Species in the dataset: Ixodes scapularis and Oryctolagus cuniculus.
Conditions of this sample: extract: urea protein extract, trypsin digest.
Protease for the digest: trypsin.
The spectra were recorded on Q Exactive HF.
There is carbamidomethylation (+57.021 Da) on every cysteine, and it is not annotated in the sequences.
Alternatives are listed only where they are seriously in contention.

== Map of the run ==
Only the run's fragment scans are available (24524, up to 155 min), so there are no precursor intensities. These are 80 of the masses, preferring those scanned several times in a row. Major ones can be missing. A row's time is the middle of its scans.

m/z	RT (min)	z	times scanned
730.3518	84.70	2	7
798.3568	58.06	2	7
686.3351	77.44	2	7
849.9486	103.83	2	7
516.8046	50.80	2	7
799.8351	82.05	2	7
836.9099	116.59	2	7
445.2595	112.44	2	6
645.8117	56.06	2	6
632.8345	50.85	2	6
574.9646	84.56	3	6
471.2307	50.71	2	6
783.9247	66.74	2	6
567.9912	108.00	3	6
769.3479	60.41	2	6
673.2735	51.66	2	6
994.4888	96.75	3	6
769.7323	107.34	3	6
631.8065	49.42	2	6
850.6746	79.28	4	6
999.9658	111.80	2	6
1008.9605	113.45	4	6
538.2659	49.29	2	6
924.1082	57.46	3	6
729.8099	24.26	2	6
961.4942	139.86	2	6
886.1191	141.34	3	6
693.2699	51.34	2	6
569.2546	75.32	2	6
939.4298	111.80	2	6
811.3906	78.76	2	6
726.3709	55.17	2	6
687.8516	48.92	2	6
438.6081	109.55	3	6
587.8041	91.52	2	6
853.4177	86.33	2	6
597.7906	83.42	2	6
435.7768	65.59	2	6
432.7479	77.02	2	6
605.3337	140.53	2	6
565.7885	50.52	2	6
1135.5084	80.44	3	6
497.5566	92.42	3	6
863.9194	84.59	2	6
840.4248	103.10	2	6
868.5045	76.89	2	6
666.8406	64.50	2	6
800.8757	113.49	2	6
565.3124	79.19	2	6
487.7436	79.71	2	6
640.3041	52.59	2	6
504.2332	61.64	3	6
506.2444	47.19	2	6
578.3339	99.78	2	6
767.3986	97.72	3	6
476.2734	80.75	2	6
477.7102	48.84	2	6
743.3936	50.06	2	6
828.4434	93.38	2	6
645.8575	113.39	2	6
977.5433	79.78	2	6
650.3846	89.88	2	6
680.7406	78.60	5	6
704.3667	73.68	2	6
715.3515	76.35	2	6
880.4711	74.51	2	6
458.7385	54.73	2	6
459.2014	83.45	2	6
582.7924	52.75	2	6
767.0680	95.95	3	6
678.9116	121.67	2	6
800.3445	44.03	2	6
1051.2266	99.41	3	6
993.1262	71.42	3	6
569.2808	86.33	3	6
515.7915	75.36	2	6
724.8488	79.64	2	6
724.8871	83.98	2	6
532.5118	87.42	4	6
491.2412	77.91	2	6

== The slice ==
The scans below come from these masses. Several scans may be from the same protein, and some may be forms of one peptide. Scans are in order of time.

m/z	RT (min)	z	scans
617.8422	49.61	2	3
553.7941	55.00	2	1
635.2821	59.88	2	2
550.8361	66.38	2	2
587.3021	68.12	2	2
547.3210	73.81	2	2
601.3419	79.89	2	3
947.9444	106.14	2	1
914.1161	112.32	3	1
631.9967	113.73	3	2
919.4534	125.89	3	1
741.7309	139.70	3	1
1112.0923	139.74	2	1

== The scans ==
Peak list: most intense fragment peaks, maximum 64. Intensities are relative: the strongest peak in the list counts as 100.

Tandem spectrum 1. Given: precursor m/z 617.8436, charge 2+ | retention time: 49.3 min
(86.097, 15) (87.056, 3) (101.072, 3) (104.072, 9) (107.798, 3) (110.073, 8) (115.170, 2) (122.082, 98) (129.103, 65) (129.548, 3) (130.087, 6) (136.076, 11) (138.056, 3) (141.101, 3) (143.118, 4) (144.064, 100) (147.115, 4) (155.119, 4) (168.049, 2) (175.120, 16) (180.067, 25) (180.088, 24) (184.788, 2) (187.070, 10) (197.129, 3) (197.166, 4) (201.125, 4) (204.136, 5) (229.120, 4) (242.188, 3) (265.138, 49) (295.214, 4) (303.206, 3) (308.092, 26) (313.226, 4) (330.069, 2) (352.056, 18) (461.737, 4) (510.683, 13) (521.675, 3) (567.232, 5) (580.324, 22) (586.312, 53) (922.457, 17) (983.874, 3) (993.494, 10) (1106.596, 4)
Peaks accounted for: 147.12: y1 +K, 204.14: y2 +G, 303.21: y3 +V, 922.46: y8, 461.74: y8(2+), 993.49: y9 +A, 1106.60: y10 +L, 242.19: b2 +KL, 313.23: b3 +A, 129.10: y1-H2O, 130.09: y1-NH3, 295.21: b3-H2O, 86.10: imm. L/I, 136.08: imm. Y
Proposed peptide: KLAPTYEEVGK (75%)
Source protein: Protein disulfide-isomerase (8024633, B7P4U1), if the peptide is right

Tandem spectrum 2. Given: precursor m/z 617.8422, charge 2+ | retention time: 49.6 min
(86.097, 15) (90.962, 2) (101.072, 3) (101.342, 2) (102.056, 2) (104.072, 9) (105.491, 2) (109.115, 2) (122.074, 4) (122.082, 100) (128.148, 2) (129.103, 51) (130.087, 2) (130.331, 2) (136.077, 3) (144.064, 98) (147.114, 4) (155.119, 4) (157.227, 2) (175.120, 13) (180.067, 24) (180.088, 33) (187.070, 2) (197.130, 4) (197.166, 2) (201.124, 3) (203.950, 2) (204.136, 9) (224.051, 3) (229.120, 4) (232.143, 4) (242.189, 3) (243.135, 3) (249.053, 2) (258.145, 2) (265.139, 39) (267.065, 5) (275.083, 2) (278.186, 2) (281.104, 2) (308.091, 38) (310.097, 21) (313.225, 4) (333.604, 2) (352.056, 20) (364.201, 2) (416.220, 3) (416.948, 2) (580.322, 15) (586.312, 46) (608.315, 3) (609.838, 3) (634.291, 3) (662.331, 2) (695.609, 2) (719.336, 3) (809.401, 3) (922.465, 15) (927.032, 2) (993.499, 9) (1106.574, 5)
Peaks accounted for: 147.11: y1 +K, 204.14: y2 +G, 922.47: y8, 993.50: y9 +A, 1106.57: y10 +L, 242.19: b2 +KL, 313.23: b3 +A, 129.10: y1-H2O, 130.09: y1-NH3, 86.10: imm. L/I, 102.06: imm. E, 136.08: imm. Y
Proposed peptide: KLAPTYEEVGK (80%)
Source protein: Protein disulfide-isomerase (8024633, B7P4U1), if the peptide is right

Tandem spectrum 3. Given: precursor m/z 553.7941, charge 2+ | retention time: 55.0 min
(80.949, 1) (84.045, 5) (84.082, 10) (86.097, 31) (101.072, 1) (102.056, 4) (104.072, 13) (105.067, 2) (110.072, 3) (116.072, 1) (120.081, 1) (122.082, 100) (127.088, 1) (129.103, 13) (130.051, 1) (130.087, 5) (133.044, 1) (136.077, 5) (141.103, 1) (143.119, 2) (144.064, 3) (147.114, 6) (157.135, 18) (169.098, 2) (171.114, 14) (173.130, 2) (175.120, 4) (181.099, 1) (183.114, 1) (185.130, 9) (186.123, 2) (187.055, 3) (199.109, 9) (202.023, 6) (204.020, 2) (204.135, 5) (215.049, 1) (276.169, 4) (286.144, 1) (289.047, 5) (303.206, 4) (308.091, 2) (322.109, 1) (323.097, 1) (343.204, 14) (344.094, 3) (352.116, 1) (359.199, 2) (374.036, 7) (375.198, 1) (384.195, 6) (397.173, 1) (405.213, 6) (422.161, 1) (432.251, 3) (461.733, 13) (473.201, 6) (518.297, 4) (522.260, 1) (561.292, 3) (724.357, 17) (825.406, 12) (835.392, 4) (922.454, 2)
Peaks accounted for: 147.11: y1 +K, 204.14: y2 +G, 303.21: y3 +V, 432.25: y4 +E, 561.29: y5 +E, 724.36: y6 +Y, 825.41: y7 +T, 922.45: y8 +P, 461.73: y8(2+), 185.13: b2 +LA, 129.10: y1-H2O, 130.09: y1-NH3, 186.12: y2-H2O, 157.14: a2, 286.14: internal EVG, 422.16: internal YEE, 84.05: imm. E-H2O, 84.08: imm. K-NH3, 86.10: imm. L/I, 102.06: imm. E, 136.08: imm. Y
Proposed peptide: LAPTYEEVGK (99%)
Source protein: Protein disulfide-isomerase (8024633, B7P4U1)

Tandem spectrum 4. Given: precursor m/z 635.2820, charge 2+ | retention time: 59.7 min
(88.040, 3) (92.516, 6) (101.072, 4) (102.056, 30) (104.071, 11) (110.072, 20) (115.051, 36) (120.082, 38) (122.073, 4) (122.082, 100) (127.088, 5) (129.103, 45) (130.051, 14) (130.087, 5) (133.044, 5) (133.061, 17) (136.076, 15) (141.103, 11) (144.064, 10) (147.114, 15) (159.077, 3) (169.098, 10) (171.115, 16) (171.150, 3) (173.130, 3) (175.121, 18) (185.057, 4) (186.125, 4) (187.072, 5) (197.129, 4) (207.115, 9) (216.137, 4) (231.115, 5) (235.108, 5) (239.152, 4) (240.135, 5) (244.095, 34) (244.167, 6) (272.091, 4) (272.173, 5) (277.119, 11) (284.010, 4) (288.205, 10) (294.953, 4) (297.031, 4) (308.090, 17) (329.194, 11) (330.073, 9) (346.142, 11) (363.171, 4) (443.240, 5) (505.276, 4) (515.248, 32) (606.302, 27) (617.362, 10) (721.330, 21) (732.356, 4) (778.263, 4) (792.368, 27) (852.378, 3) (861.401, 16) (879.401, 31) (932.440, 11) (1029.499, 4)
Peaks accounted for: 175.12: y1 +R, 272.17: y2 +P, 329.19: y3 +G, 443.24: y4 +N, 606.30: y5 +Y, 721.33: y6 +D, 792.37: y7 +A, 879.40: y8 +S, 115.05: b2 +GG, 244.10: b3 +E, 88.04: imm. D, 102.06: imm. E, 120.08: imm. F, 136.08: imm. Y
Proposed peptide: GGEFSADYNGPR (99%)
Source protein: Protein disulfide-isomerase (8024633, B7P4U1)

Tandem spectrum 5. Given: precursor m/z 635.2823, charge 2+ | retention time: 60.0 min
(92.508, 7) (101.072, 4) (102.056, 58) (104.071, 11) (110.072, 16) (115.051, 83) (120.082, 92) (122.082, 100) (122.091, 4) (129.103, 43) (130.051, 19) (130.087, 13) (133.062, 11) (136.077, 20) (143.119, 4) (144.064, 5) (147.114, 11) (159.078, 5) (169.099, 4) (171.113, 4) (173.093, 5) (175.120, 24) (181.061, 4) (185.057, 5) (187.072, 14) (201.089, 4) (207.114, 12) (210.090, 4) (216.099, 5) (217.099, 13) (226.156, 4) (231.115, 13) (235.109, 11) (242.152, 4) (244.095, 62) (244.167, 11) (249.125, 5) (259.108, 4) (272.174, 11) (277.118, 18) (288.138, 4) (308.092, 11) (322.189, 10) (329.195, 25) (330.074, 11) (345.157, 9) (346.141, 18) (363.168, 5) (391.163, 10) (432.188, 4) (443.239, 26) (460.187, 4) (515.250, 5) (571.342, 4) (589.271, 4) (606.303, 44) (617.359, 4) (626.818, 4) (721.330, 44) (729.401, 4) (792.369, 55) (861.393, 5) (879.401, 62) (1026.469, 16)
Same precursor as scan 4 and at about the same time. Recurring here: that scan's y1, y2, y3, y4, y5, y6, y7 and y8.
Peaks accounted for: 175.12: y1 +R, 272.17: y2 +P, 329.20: y3 +G, 443.24: y4 +N, 606.30: y5 +Y, 721.33: y6 +D, 792.37: y7 +A, 879.40: y8 +S, 1026.47: y9 +F, 115.05: b2 +GG, 244.10: b3 +E, 391.16: b4 +F, 589.27: y5-NH3, 861.39: y8-H2O, 460.19: b5-H2O, 216.10: a3, 363.17: a4, 159.08: internal SA, 187.07: internal GE, 207.11: internal FS-CO, 217.10: internal FS-H2O, 235.11: internal FS, 249.13: internal EF-CO, 259.11: internal EF-H2O, 277.12: internal EF, 432.19: internal YNGP, 102.06: imm. E, 120.08: imm. F, 136.08: imm. Y
Proposed peptide: GGEFSADYNGPR (99%)
Source protein: Protein disulfide-isomerase (8024633, B7P4U1)

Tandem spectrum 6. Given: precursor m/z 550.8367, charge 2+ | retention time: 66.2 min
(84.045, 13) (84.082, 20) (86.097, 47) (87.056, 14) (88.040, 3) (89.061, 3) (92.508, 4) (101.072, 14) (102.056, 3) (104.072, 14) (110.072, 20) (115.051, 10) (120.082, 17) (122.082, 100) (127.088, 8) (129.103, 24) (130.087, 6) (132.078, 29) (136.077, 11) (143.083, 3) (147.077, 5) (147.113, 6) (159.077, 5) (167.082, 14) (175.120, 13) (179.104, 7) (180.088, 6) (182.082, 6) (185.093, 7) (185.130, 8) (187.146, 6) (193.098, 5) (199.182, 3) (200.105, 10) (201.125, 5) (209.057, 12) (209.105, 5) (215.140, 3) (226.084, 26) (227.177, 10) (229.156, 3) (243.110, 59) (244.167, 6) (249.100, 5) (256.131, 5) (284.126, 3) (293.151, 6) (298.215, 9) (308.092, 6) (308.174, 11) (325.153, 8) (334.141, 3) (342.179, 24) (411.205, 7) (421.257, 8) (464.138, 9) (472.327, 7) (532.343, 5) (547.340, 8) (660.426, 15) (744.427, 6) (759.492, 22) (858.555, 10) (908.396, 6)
Peaks accounted for: 147.11: y1 +K, 244.17: y2 +P, 547.34: y4 +FR, 660.43: y5 +L, 759.49: y6 +V, 858.56: y7 +V, 243.11: b2 +NQ, 342.18: b3 +V, 129.10: y1-H2O, 130.09: y1-NH3, 226.08: b2-NH3, 325.15: b3-NH3, 87.06: a1, 84.05: imm. Q-NH3, 84.08: imm. K-NH3, 86.10: imm. L/I, 101.07: imm. Q, 120.08: imm. F
Proposed peptide: NQVVLFRPK (99%)
Source protein: Protein disulfide-isomerase (8024633, B7P4U1)

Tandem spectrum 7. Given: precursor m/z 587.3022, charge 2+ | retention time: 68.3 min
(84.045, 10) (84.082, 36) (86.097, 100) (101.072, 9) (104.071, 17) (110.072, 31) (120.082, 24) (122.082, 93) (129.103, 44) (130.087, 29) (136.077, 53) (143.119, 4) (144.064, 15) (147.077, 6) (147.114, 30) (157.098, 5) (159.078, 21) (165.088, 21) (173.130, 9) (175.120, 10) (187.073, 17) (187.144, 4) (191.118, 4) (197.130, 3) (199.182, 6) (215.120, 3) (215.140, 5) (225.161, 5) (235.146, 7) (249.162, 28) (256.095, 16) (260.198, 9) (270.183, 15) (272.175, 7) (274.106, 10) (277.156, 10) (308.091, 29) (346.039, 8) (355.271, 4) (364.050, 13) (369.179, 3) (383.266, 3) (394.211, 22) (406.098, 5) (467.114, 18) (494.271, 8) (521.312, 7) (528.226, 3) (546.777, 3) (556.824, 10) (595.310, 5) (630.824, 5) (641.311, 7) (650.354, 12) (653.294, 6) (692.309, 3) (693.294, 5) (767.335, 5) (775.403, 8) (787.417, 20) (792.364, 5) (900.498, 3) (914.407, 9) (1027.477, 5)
Peaks accounted for: 147.11: y1 +K, 260.20: y2 +L, 521.31: y4 +NF, 650.35: y5 +E, 787.42: y6 +H, 394.21: y6(2+), 900.50: y7 +L, 494.27: y8(2+) +S, 187.07: b2 +DA, 274.11: b3 +S, 653.29: b6 +LHE, 767.34: b7 +N, 914.41: b8 +F, 129.10: y1-H2O, 130.09: y1-NH3, 256.10: b3-H2O, 369.18: b4-H2O, 159.08: a2, 528.23: internal HENF, 84.05: imm. E-H2O, 84.08: imm. K-NH3, 86.10: imm. L/I, 110.07: imm. H, 120.08: imm. F
Proposed peptide: DASLHENFLK (99%)
Source protein: Protein disulfide-isomerase (8024633, B7P4U1)

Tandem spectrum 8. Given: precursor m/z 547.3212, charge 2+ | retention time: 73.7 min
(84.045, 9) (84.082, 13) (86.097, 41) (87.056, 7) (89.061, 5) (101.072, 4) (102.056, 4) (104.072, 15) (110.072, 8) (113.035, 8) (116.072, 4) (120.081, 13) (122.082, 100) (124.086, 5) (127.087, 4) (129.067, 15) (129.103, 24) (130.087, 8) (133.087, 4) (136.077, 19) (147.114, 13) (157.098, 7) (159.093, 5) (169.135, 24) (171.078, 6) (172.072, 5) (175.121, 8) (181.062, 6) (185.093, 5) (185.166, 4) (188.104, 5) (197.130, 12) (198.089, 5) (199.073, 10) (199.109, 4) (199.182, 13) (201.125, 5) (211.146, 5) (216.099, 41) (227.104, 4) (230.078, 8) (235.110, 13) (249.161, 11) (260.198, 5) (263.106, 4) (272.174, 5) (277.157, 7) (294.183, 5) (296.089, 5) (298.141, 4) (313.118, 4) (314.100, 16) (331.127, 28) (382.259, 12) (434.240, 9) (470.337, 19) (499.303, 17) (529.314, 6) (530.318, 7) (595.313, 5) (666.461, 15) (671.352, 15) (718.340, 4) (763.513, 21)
Peaks accounted for: 147.11: y1 +K, 260.20: y2 +I, 470.34: y4 +PL, 666.46: y6 +PV, 763.51: y7 +P, 382.26: y7(2+), 216.10: b2 +TN, 331.13: b3 +D, 129.10: y1-H2O, 130.09: y1-NH3, 198.09: b2-H2O, 199.07: b2-NH3, 313.12: b3-H2O, 314.10: b3-NH3, 188.10: a2, 294.18: internal PPV, 84.08: imm. K-NH3, 86.10: imm. L/I, 87.06: imm. N
Proposed peptide: TNDPPVPLIK (99%)
Source protein: Protein disulfide-isomerase (8024633, B7P4U1)

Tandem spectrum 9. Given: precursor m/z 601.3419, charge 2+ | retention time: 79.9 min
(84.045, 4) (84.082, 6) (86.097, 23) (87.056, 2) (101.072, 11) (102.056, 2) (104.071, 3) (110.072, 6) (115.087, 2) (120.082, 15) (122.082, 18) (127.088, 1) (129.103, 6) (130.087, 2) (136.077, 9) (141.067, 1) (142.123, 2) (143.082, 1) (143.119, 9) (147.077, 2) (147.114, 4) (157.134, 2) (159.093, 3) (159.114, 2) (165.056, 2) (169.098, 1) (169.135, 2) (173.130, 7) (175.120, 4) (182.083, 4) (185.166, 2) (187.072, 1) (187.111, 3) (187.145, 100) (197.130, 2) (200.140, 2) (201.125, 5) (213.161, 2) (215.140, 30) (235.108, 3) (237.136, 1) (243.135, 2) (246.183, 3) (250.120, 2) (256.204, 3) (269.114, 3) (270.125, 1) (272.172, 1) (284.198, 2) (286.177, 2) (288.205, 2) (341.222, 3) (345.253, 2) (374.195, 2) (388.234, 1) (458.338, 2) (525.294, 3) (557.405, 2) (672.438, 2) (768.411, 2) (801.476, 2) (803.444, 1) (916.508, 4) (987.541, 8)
Peaks accounted for: 147.11: y1 +K, 246.18: y2 +V, 345.25: y3 +V, 458.34: y4 +L, 557.41: y5 +V, 672.44: y6 +D, 801.48: y7 +E, 916.51: y8 +D, 987.54: y9 +A, 215.14: b2 +TL, 286.18: b3 +A, 129.10: y1-H2O, 130.09: y1-NH3, 197.13: b2-H2O, 187.15: a2, 185.17: internal VL-CO, 187.07: internal AD, 213.16: internal VL, 84.05: imm. E-H2O, 84.08: imm. K-NH3, 86.10: imm. L/I, 102.06: imm. E
Proposed peptide: TLADEDVLVVK (99%)
Source protein: Protein disulfide-isomerase (8024633, B7P4U1)

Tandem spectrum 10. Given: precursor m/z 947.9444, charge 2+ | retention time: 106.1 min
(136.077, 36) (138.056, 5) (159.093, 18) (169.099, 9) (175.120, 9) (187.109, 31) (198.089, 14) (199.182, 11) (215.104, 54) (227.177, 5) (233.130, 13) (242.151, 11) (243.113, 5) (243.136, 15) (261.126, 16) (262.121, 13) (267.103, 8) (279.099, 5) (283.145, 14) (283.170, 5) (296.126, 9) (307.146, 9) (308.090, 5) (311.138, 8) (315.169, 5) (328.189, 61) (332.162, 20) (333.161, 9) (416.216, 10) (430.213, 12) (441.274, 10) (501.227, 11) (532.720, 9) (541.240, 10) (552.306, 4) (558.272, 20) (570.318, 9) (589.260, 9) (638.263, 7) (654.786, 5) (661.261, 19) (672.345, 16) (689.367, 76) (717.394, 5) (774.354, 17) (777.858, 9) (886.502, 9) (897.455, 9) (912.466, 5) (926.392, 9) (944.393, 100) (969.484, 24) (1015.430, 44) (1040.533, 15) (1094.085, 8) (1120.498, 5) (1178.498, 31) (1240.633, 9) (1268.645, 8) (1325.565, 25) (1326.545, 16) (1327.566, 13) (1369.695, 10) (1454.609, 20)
Peaks accounted for: 307.15: y2 +CK, 501.23: y4 +GH, 661.26: y5 +C, 944.39: y7 +PW, 1015.43: y8 +A, 1178.50: y9 +Y, 1325.57: y10 +F, 1454.61: y11 +E, 215.10: b2 +DV, 328.19: b3 +L, 441.27: b4 +I, 570.32: b5 +E, 717.39: b6 +F, 552.31: b5-H2O, 187.11: a2, 169.10: internal AP, 199.18: internal LI-CO, 227.18: internal LI, 243.14: internal IE, 283.15: internal FY-CO, 311.14: internal FY, 332.16: internal YAP, 136.08: imm. Y, 159.09: imm. W
Proposed peptide: DVLIEFYAPWCGHCK (99%)
Source protein: Protein disulfide-isomerase (8024633, B7P4U1)

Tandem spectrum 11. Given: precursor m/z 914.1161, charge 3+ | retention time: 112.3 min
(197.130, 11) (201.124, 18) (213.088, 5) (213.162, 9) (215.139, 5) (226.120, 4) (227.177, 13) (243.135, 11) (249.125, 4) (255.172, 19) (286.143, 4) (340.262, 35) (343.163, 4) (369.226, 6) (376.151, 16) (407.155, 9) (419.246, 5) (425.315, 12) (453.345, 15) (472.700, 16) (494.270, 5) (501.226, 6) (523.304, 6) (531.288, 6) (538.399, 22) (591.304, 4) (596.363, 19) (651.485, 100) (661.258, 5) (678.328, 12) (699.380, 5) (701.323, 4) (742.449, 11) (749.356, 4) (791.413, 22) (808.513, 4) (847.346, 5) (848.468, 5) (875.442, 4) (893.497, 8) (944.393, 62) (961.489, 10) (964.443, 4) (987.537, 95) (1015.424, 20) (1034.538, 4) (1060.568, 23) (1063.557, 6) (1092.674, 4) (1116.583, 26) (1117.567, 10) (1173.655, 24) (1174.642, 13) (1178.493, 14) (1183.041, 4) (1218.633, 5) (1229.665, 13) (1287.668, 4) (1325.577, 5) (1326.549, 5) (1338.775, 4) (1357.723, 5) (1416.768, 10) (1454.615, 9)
Relative to scan 10, this peptide measures about 845.45 Da heavier. Recurring here: scan 10's y4, y5, y7, y8, y9 and y11.
Peaks accounted for: 501.23: y4, 661.26: y5 +C, 847.35: y6 +W, 944.39: y7 +P, 472.70: y7(2+), 1015.42: y8 +A, 1178.49: y9 +Y, 1454.62: y11 +EF, 201.12: b2 +SL, 961.49: b9, 699.38: b13-H2O(2+)
Proposed peptide: SLVTESTKDVLIEFYAPWCGHCK (99%)
Source protein: Protein disulfide-isomerase (8024633, B7P4U1)

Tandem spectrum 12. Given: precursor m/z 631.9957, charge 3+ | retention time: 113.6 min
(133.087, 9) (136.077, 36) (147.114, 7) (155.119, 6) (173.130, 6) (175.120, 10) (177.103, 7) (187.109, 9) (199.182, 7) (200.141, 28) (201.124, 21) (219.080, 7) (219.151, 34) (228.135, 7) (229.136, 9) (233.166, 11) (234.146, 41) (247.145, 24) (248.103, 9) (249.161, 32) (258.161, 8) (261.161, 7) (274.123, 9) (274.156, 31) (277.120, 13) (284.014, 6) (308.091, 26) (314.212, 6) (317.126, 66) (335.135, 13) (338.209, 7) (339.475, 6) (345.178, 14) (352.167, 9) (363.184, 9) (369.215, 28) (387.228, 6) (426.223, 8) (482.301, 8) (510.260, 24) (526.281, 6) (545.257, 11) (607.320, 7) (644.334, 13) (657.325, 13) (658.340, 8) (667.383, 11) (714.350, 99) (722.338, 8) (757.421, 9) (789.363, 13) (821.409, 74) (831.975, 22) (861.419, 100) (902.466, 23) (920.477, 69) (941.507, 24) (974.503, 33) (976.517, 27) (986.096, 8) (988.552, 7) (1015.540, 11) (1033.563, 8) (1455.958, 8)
Peaks accounted for: 147.11: y1 +K, 234.15: y2 +S, 510.26: y4 +FE, 657.33: y5 +F, 714.35: y6 +G, 861.42: y7 +F, 974.50: y8 +I, 644.33: y11(2+) +DVV, 722.34: b6, 821.41: b7 +V, 920.48: b8 +V, 1033.56: b9 +I, 345.18: y3-H2O, 902.47: b8-H2O, 249.16: a2, 173.13: internal LS-CO, 201.12: internal LS, 233.17: internal IF-CO, 261.16: internal IF, 277.12: internal FE, 352.17: internal FGF, 136.08: imm. Y
Proposed peptide: YLSKDDVVIFGFFESK (99%)
Source protein: Protein disulfide-isomerase (8024633, B7P4U1)

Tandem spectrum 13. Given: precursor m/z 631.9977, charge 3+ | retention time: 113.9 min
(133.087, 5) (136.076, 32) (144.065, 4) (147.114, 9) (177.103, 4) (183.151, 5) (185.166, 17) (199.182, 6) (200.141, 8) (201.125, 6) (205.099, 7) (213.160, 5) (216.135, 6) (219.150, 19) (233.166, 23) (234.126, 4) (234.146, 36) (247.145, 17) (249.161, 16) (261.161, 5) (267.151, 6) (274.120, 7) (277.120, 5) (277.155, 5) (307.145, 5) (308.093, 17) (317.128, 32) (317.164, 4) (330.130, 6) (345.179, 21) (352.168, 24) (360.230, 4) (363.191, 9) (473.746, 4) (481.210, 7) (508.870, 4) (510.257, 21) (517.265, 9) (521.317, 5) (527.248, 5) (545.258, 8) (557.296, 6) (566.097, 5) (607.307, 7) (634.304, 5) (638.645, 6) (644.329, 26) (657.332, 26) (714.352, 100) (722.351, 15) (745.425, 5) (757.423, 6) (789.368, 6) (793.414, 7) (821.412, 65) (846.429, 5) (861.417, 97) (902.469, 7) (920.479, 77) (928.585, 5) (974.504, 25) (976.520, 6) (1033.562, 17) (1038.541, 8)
Same precursor as scan 12 and at about the same time. The peaks in common include that scan's y1, y2, y4, y5, y6, y7, y8 and y11(2+).
Peaks accounted for: 147.11: y1 +K, 234.15: y2 +S, 363.19: y3 +E, 510.26: y4 +F, 657.33: y5 +F, 714.35: y6 +G, 861.42: y7 +F, 974.50: y8 +I, 644.33: y11(2+) +DVV, 277.16: b2 +YL, 607.31: b5 +SKD, 722.35: b6 +D, 821.41: b7 +V, 920.48: b8 +V, 1033.56: b9 +I, 216.14: y2-H2O, 345.18: y3-H2O, 902.47: b8-H2O, 249.16: a2, 793.41: a7, 177.10: internal FG-CO, 185.17: internal VI-CO, 201.13: internal LS, 205.10: internal FG, 213.16: internal VI, 233.17: internal IF-CO, 261.16: internal IF, 277.12: internal FE, 330.13: internal DDV, 352.17: internal FGF, 360.23: internal VIF, 481.21: internal GFFE, 136.08: imm. Y
Proposed peptide: YLSKDDVVIFGFFESK (99%)
Source protein: Protein disulfide-isomerase (8024633, B7P4U1)

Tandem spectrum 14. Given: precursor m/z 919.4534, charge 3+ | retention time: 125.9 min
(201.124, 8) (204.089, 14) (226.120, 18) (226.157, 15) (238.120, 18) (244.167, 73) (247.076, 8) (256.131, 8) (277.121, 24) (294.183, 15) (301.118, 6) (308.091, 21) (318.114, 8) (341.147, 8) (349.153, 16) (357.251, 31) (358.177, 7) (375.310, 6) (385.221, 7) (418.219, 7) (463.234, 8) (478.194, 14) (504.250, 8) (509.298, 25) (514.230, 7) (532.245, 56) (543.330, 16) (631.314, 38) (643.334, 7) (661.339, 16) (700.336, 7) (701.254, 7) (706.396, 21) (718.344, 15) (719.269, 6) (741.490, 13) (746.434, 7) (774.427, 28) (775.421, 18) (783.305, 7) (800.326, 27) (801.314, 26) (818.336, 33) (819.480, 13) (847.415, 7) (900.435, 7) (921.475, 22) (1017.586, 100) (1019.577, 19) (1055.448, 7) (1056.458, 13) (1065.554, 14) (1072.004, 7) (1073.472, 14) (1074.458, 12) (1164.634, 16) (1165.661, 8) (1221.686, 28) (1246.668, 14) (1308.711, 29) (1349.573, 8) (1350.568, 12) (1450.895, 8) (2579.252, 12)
Peaks accounted for: 244.17: y2 +PK, 357.25: y3 +L, 543.33: y4 +W, 706.40: y5 +Y, 819.48: y6 +L, 1017.59: y8 +PT, 509.30: y8(2+), 1164.63: y9 +F, 1221.69: y10 +G, 1308.71: y11 +S, 921.48: y16(2+), 247.08: b2 +MD, 318.11: b3 +A, 719.27: b7, 818.34: b8 +V, 1073.47: b11 +PSA, 1349.57: b13 +FE, 226.16: y2-H2O, 701.25: b7-H2O, 800.33: b8-H2O, 801.31: b8-NH3, 1055.45: b11-H2O, 238.12: internal PSA-H2O, 256.13: internal PSA, 277.12: internal FE, 301.12: internal AND, 463.23: internal LYW, 532.25: internal PSAFE, 631.31: internal PSAFEV, 661.34: internal PTLYW, 774.43: internal PTLYWL, 1350.57: b13+i
Proposed peptide: MDATANDVPSAFEVSGFPTLYWLPK (99%)
Source protein: Protein disulfide-isomerase (8024633, B7P4U1)

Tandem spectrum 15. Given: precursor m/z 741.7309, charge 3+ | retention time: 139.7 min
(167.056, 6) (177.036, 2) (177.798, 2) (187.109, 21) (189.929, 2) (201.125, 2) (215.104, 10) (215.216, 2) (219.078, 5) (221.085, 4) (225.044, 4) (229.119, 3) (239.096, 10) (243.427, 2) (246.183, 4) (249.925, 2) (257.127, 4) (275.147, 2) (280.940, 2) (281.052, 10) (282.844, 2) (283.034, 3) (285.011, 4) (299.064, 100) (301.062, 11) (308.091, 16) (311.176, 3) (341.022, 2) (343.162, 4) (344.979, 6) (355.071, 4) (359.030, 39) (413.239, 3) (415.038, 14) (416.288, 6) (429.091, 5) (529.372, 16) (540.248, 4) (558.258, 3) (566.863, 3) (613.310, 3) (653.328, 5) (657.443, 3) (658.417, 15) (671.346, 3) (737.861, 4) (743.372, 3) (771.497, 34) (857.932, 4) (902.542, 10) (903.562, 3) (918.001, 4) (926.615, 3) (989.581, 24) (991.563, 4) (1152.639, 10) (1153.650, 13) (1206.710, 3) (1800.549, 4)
Peaks accounted for: 246.18: y2 +VK, 416.29: y4 +GI, 529.37: y5 +L, 658.42: y6 +E, 771.50: y7 +I, 902.54: y8 +M, 989.58: y9 +S, 1152.64: y10 +Y, 215.10: b2 +DV, 343.16: b3 +Q, 558.26: b5 +QS, 671.35: b6 +I, 540.25: b5-H2O, 653.33: b6-H2O, 187.11: a2, 413.24: internal IELG, 1153.65: y10+i
Proposed peptide: DVQQSILDTAYSMIELGIVK (99%)
Source protein: Putative flavonol reductase/cinnamoyl-coa reductase (A0A4D5RN44)

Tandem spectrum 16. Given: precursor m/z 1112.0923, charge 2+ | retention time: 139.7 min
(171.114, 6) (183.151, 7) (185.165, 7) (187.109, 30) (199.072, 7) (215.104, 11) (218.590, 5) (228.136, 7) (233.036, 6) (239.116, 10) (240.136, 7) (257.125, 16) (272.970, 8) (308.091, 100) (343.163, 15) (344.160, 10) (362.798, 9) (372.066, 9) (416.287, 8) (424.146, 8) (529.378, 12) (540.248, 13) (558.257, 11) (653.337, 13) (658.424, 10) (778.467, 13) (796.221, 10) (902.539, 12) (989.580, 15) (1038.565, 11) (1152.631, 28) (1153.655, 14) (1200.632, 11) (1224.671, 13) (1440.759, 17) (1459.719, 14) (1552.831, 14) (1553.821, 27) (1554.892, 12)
The same neutral mass as scan 15, in a different charge state and at about the same time. The peaks in common include that scan's b3, b5, y4, y5, y6, y8, y9 and y10.
Peaks accounted for: 416.29: y4, 529.38: y5 +L, 658.42: y6 +E, 902.54: y8 +MI, 989.58: y9 +S, 1152.63: y10 +Y, 1552.83: y14, 215.10: b2 +DV, 343.16: b3 +Q, 558.26: b5 +QS, 540.25: b5-H2O, 653.34: b6-H2O, 187.11: a2, 344.16: internal QQS
Proposed peptide: DVQQSILDTAYSMIELGIVK (99%)
Source protein: Putative flavonol reductase/cinnamoyl-coa reductase (A0A4D5RN44)

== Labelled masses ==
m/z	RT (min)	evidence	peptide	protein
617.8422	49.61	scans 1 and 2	KLAPTYEEVGK (uncertain)	Protein disulfide-isomerase (B7P4U1), if the peptide is right
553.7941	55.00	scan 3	LAPTYEEVGK	Protein disulfide-isomerase (B7P4U1)
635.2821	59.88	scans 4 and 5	GGEFSADYNGPR	Protein disulfide-isomerase (B7P4U1)
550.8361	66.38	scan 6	NQVVLFRPK	Protein disulfide-isomerase (B7P4U1)
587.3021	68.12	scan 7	DASLHENFLK	Protein disulfide-isomerase (B7P4U1)
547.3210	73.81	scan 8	TNDPPVPLIK	Protein disulfide-isomerase (B7P4U1)
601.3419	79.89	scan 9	TLADEDVLVVK	Protein disulfide-isomerase (B7P4U1)
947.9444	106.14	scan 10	DVLIEFYAPWCGHCK	Protein disulfide-isomerase (B7P4U1)
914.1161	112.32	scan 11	SLVTESTKDVLIEFYAPWCGHCK	Protein disulfide-isomerase (B7P4U1)
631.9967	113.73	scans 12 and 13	YLSKDDVVIFGFFESK	Protein disulfide-isomerase (B7P4U1)
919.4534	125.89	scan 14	MDATANDVPSAFEVSGFPTLYWLPK	Protein disulfide-isomerase (B7P4U1)
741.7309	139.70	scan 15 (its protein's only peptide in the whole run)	DVQQSILDTAYSMIELGIVK	Putative flavonol reductase/cinnamoyl-coa reductase (A0A4D5RN44) (rests on one peptide)
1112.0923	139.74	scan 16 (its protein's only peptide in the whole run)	DVQQSILDTAYSMIELGIVK	Putative flavonol reductase/cinnamoyl-coa reductase (A0A4D5RN44) (rests on one peptide)

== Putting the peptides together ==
- Scans 3, 4, 5, 6, 7, 8, 9, 10, 11, 12, 13 and 14: 10 peptides of Protein disulfide-isomerase (8024633, B7P4U1). These scans cover residues 64-73, 101-112, 141-166, 193-201, 372-394 and 396-441 of its 486 residues. Scans 1 and 2 may belong here too.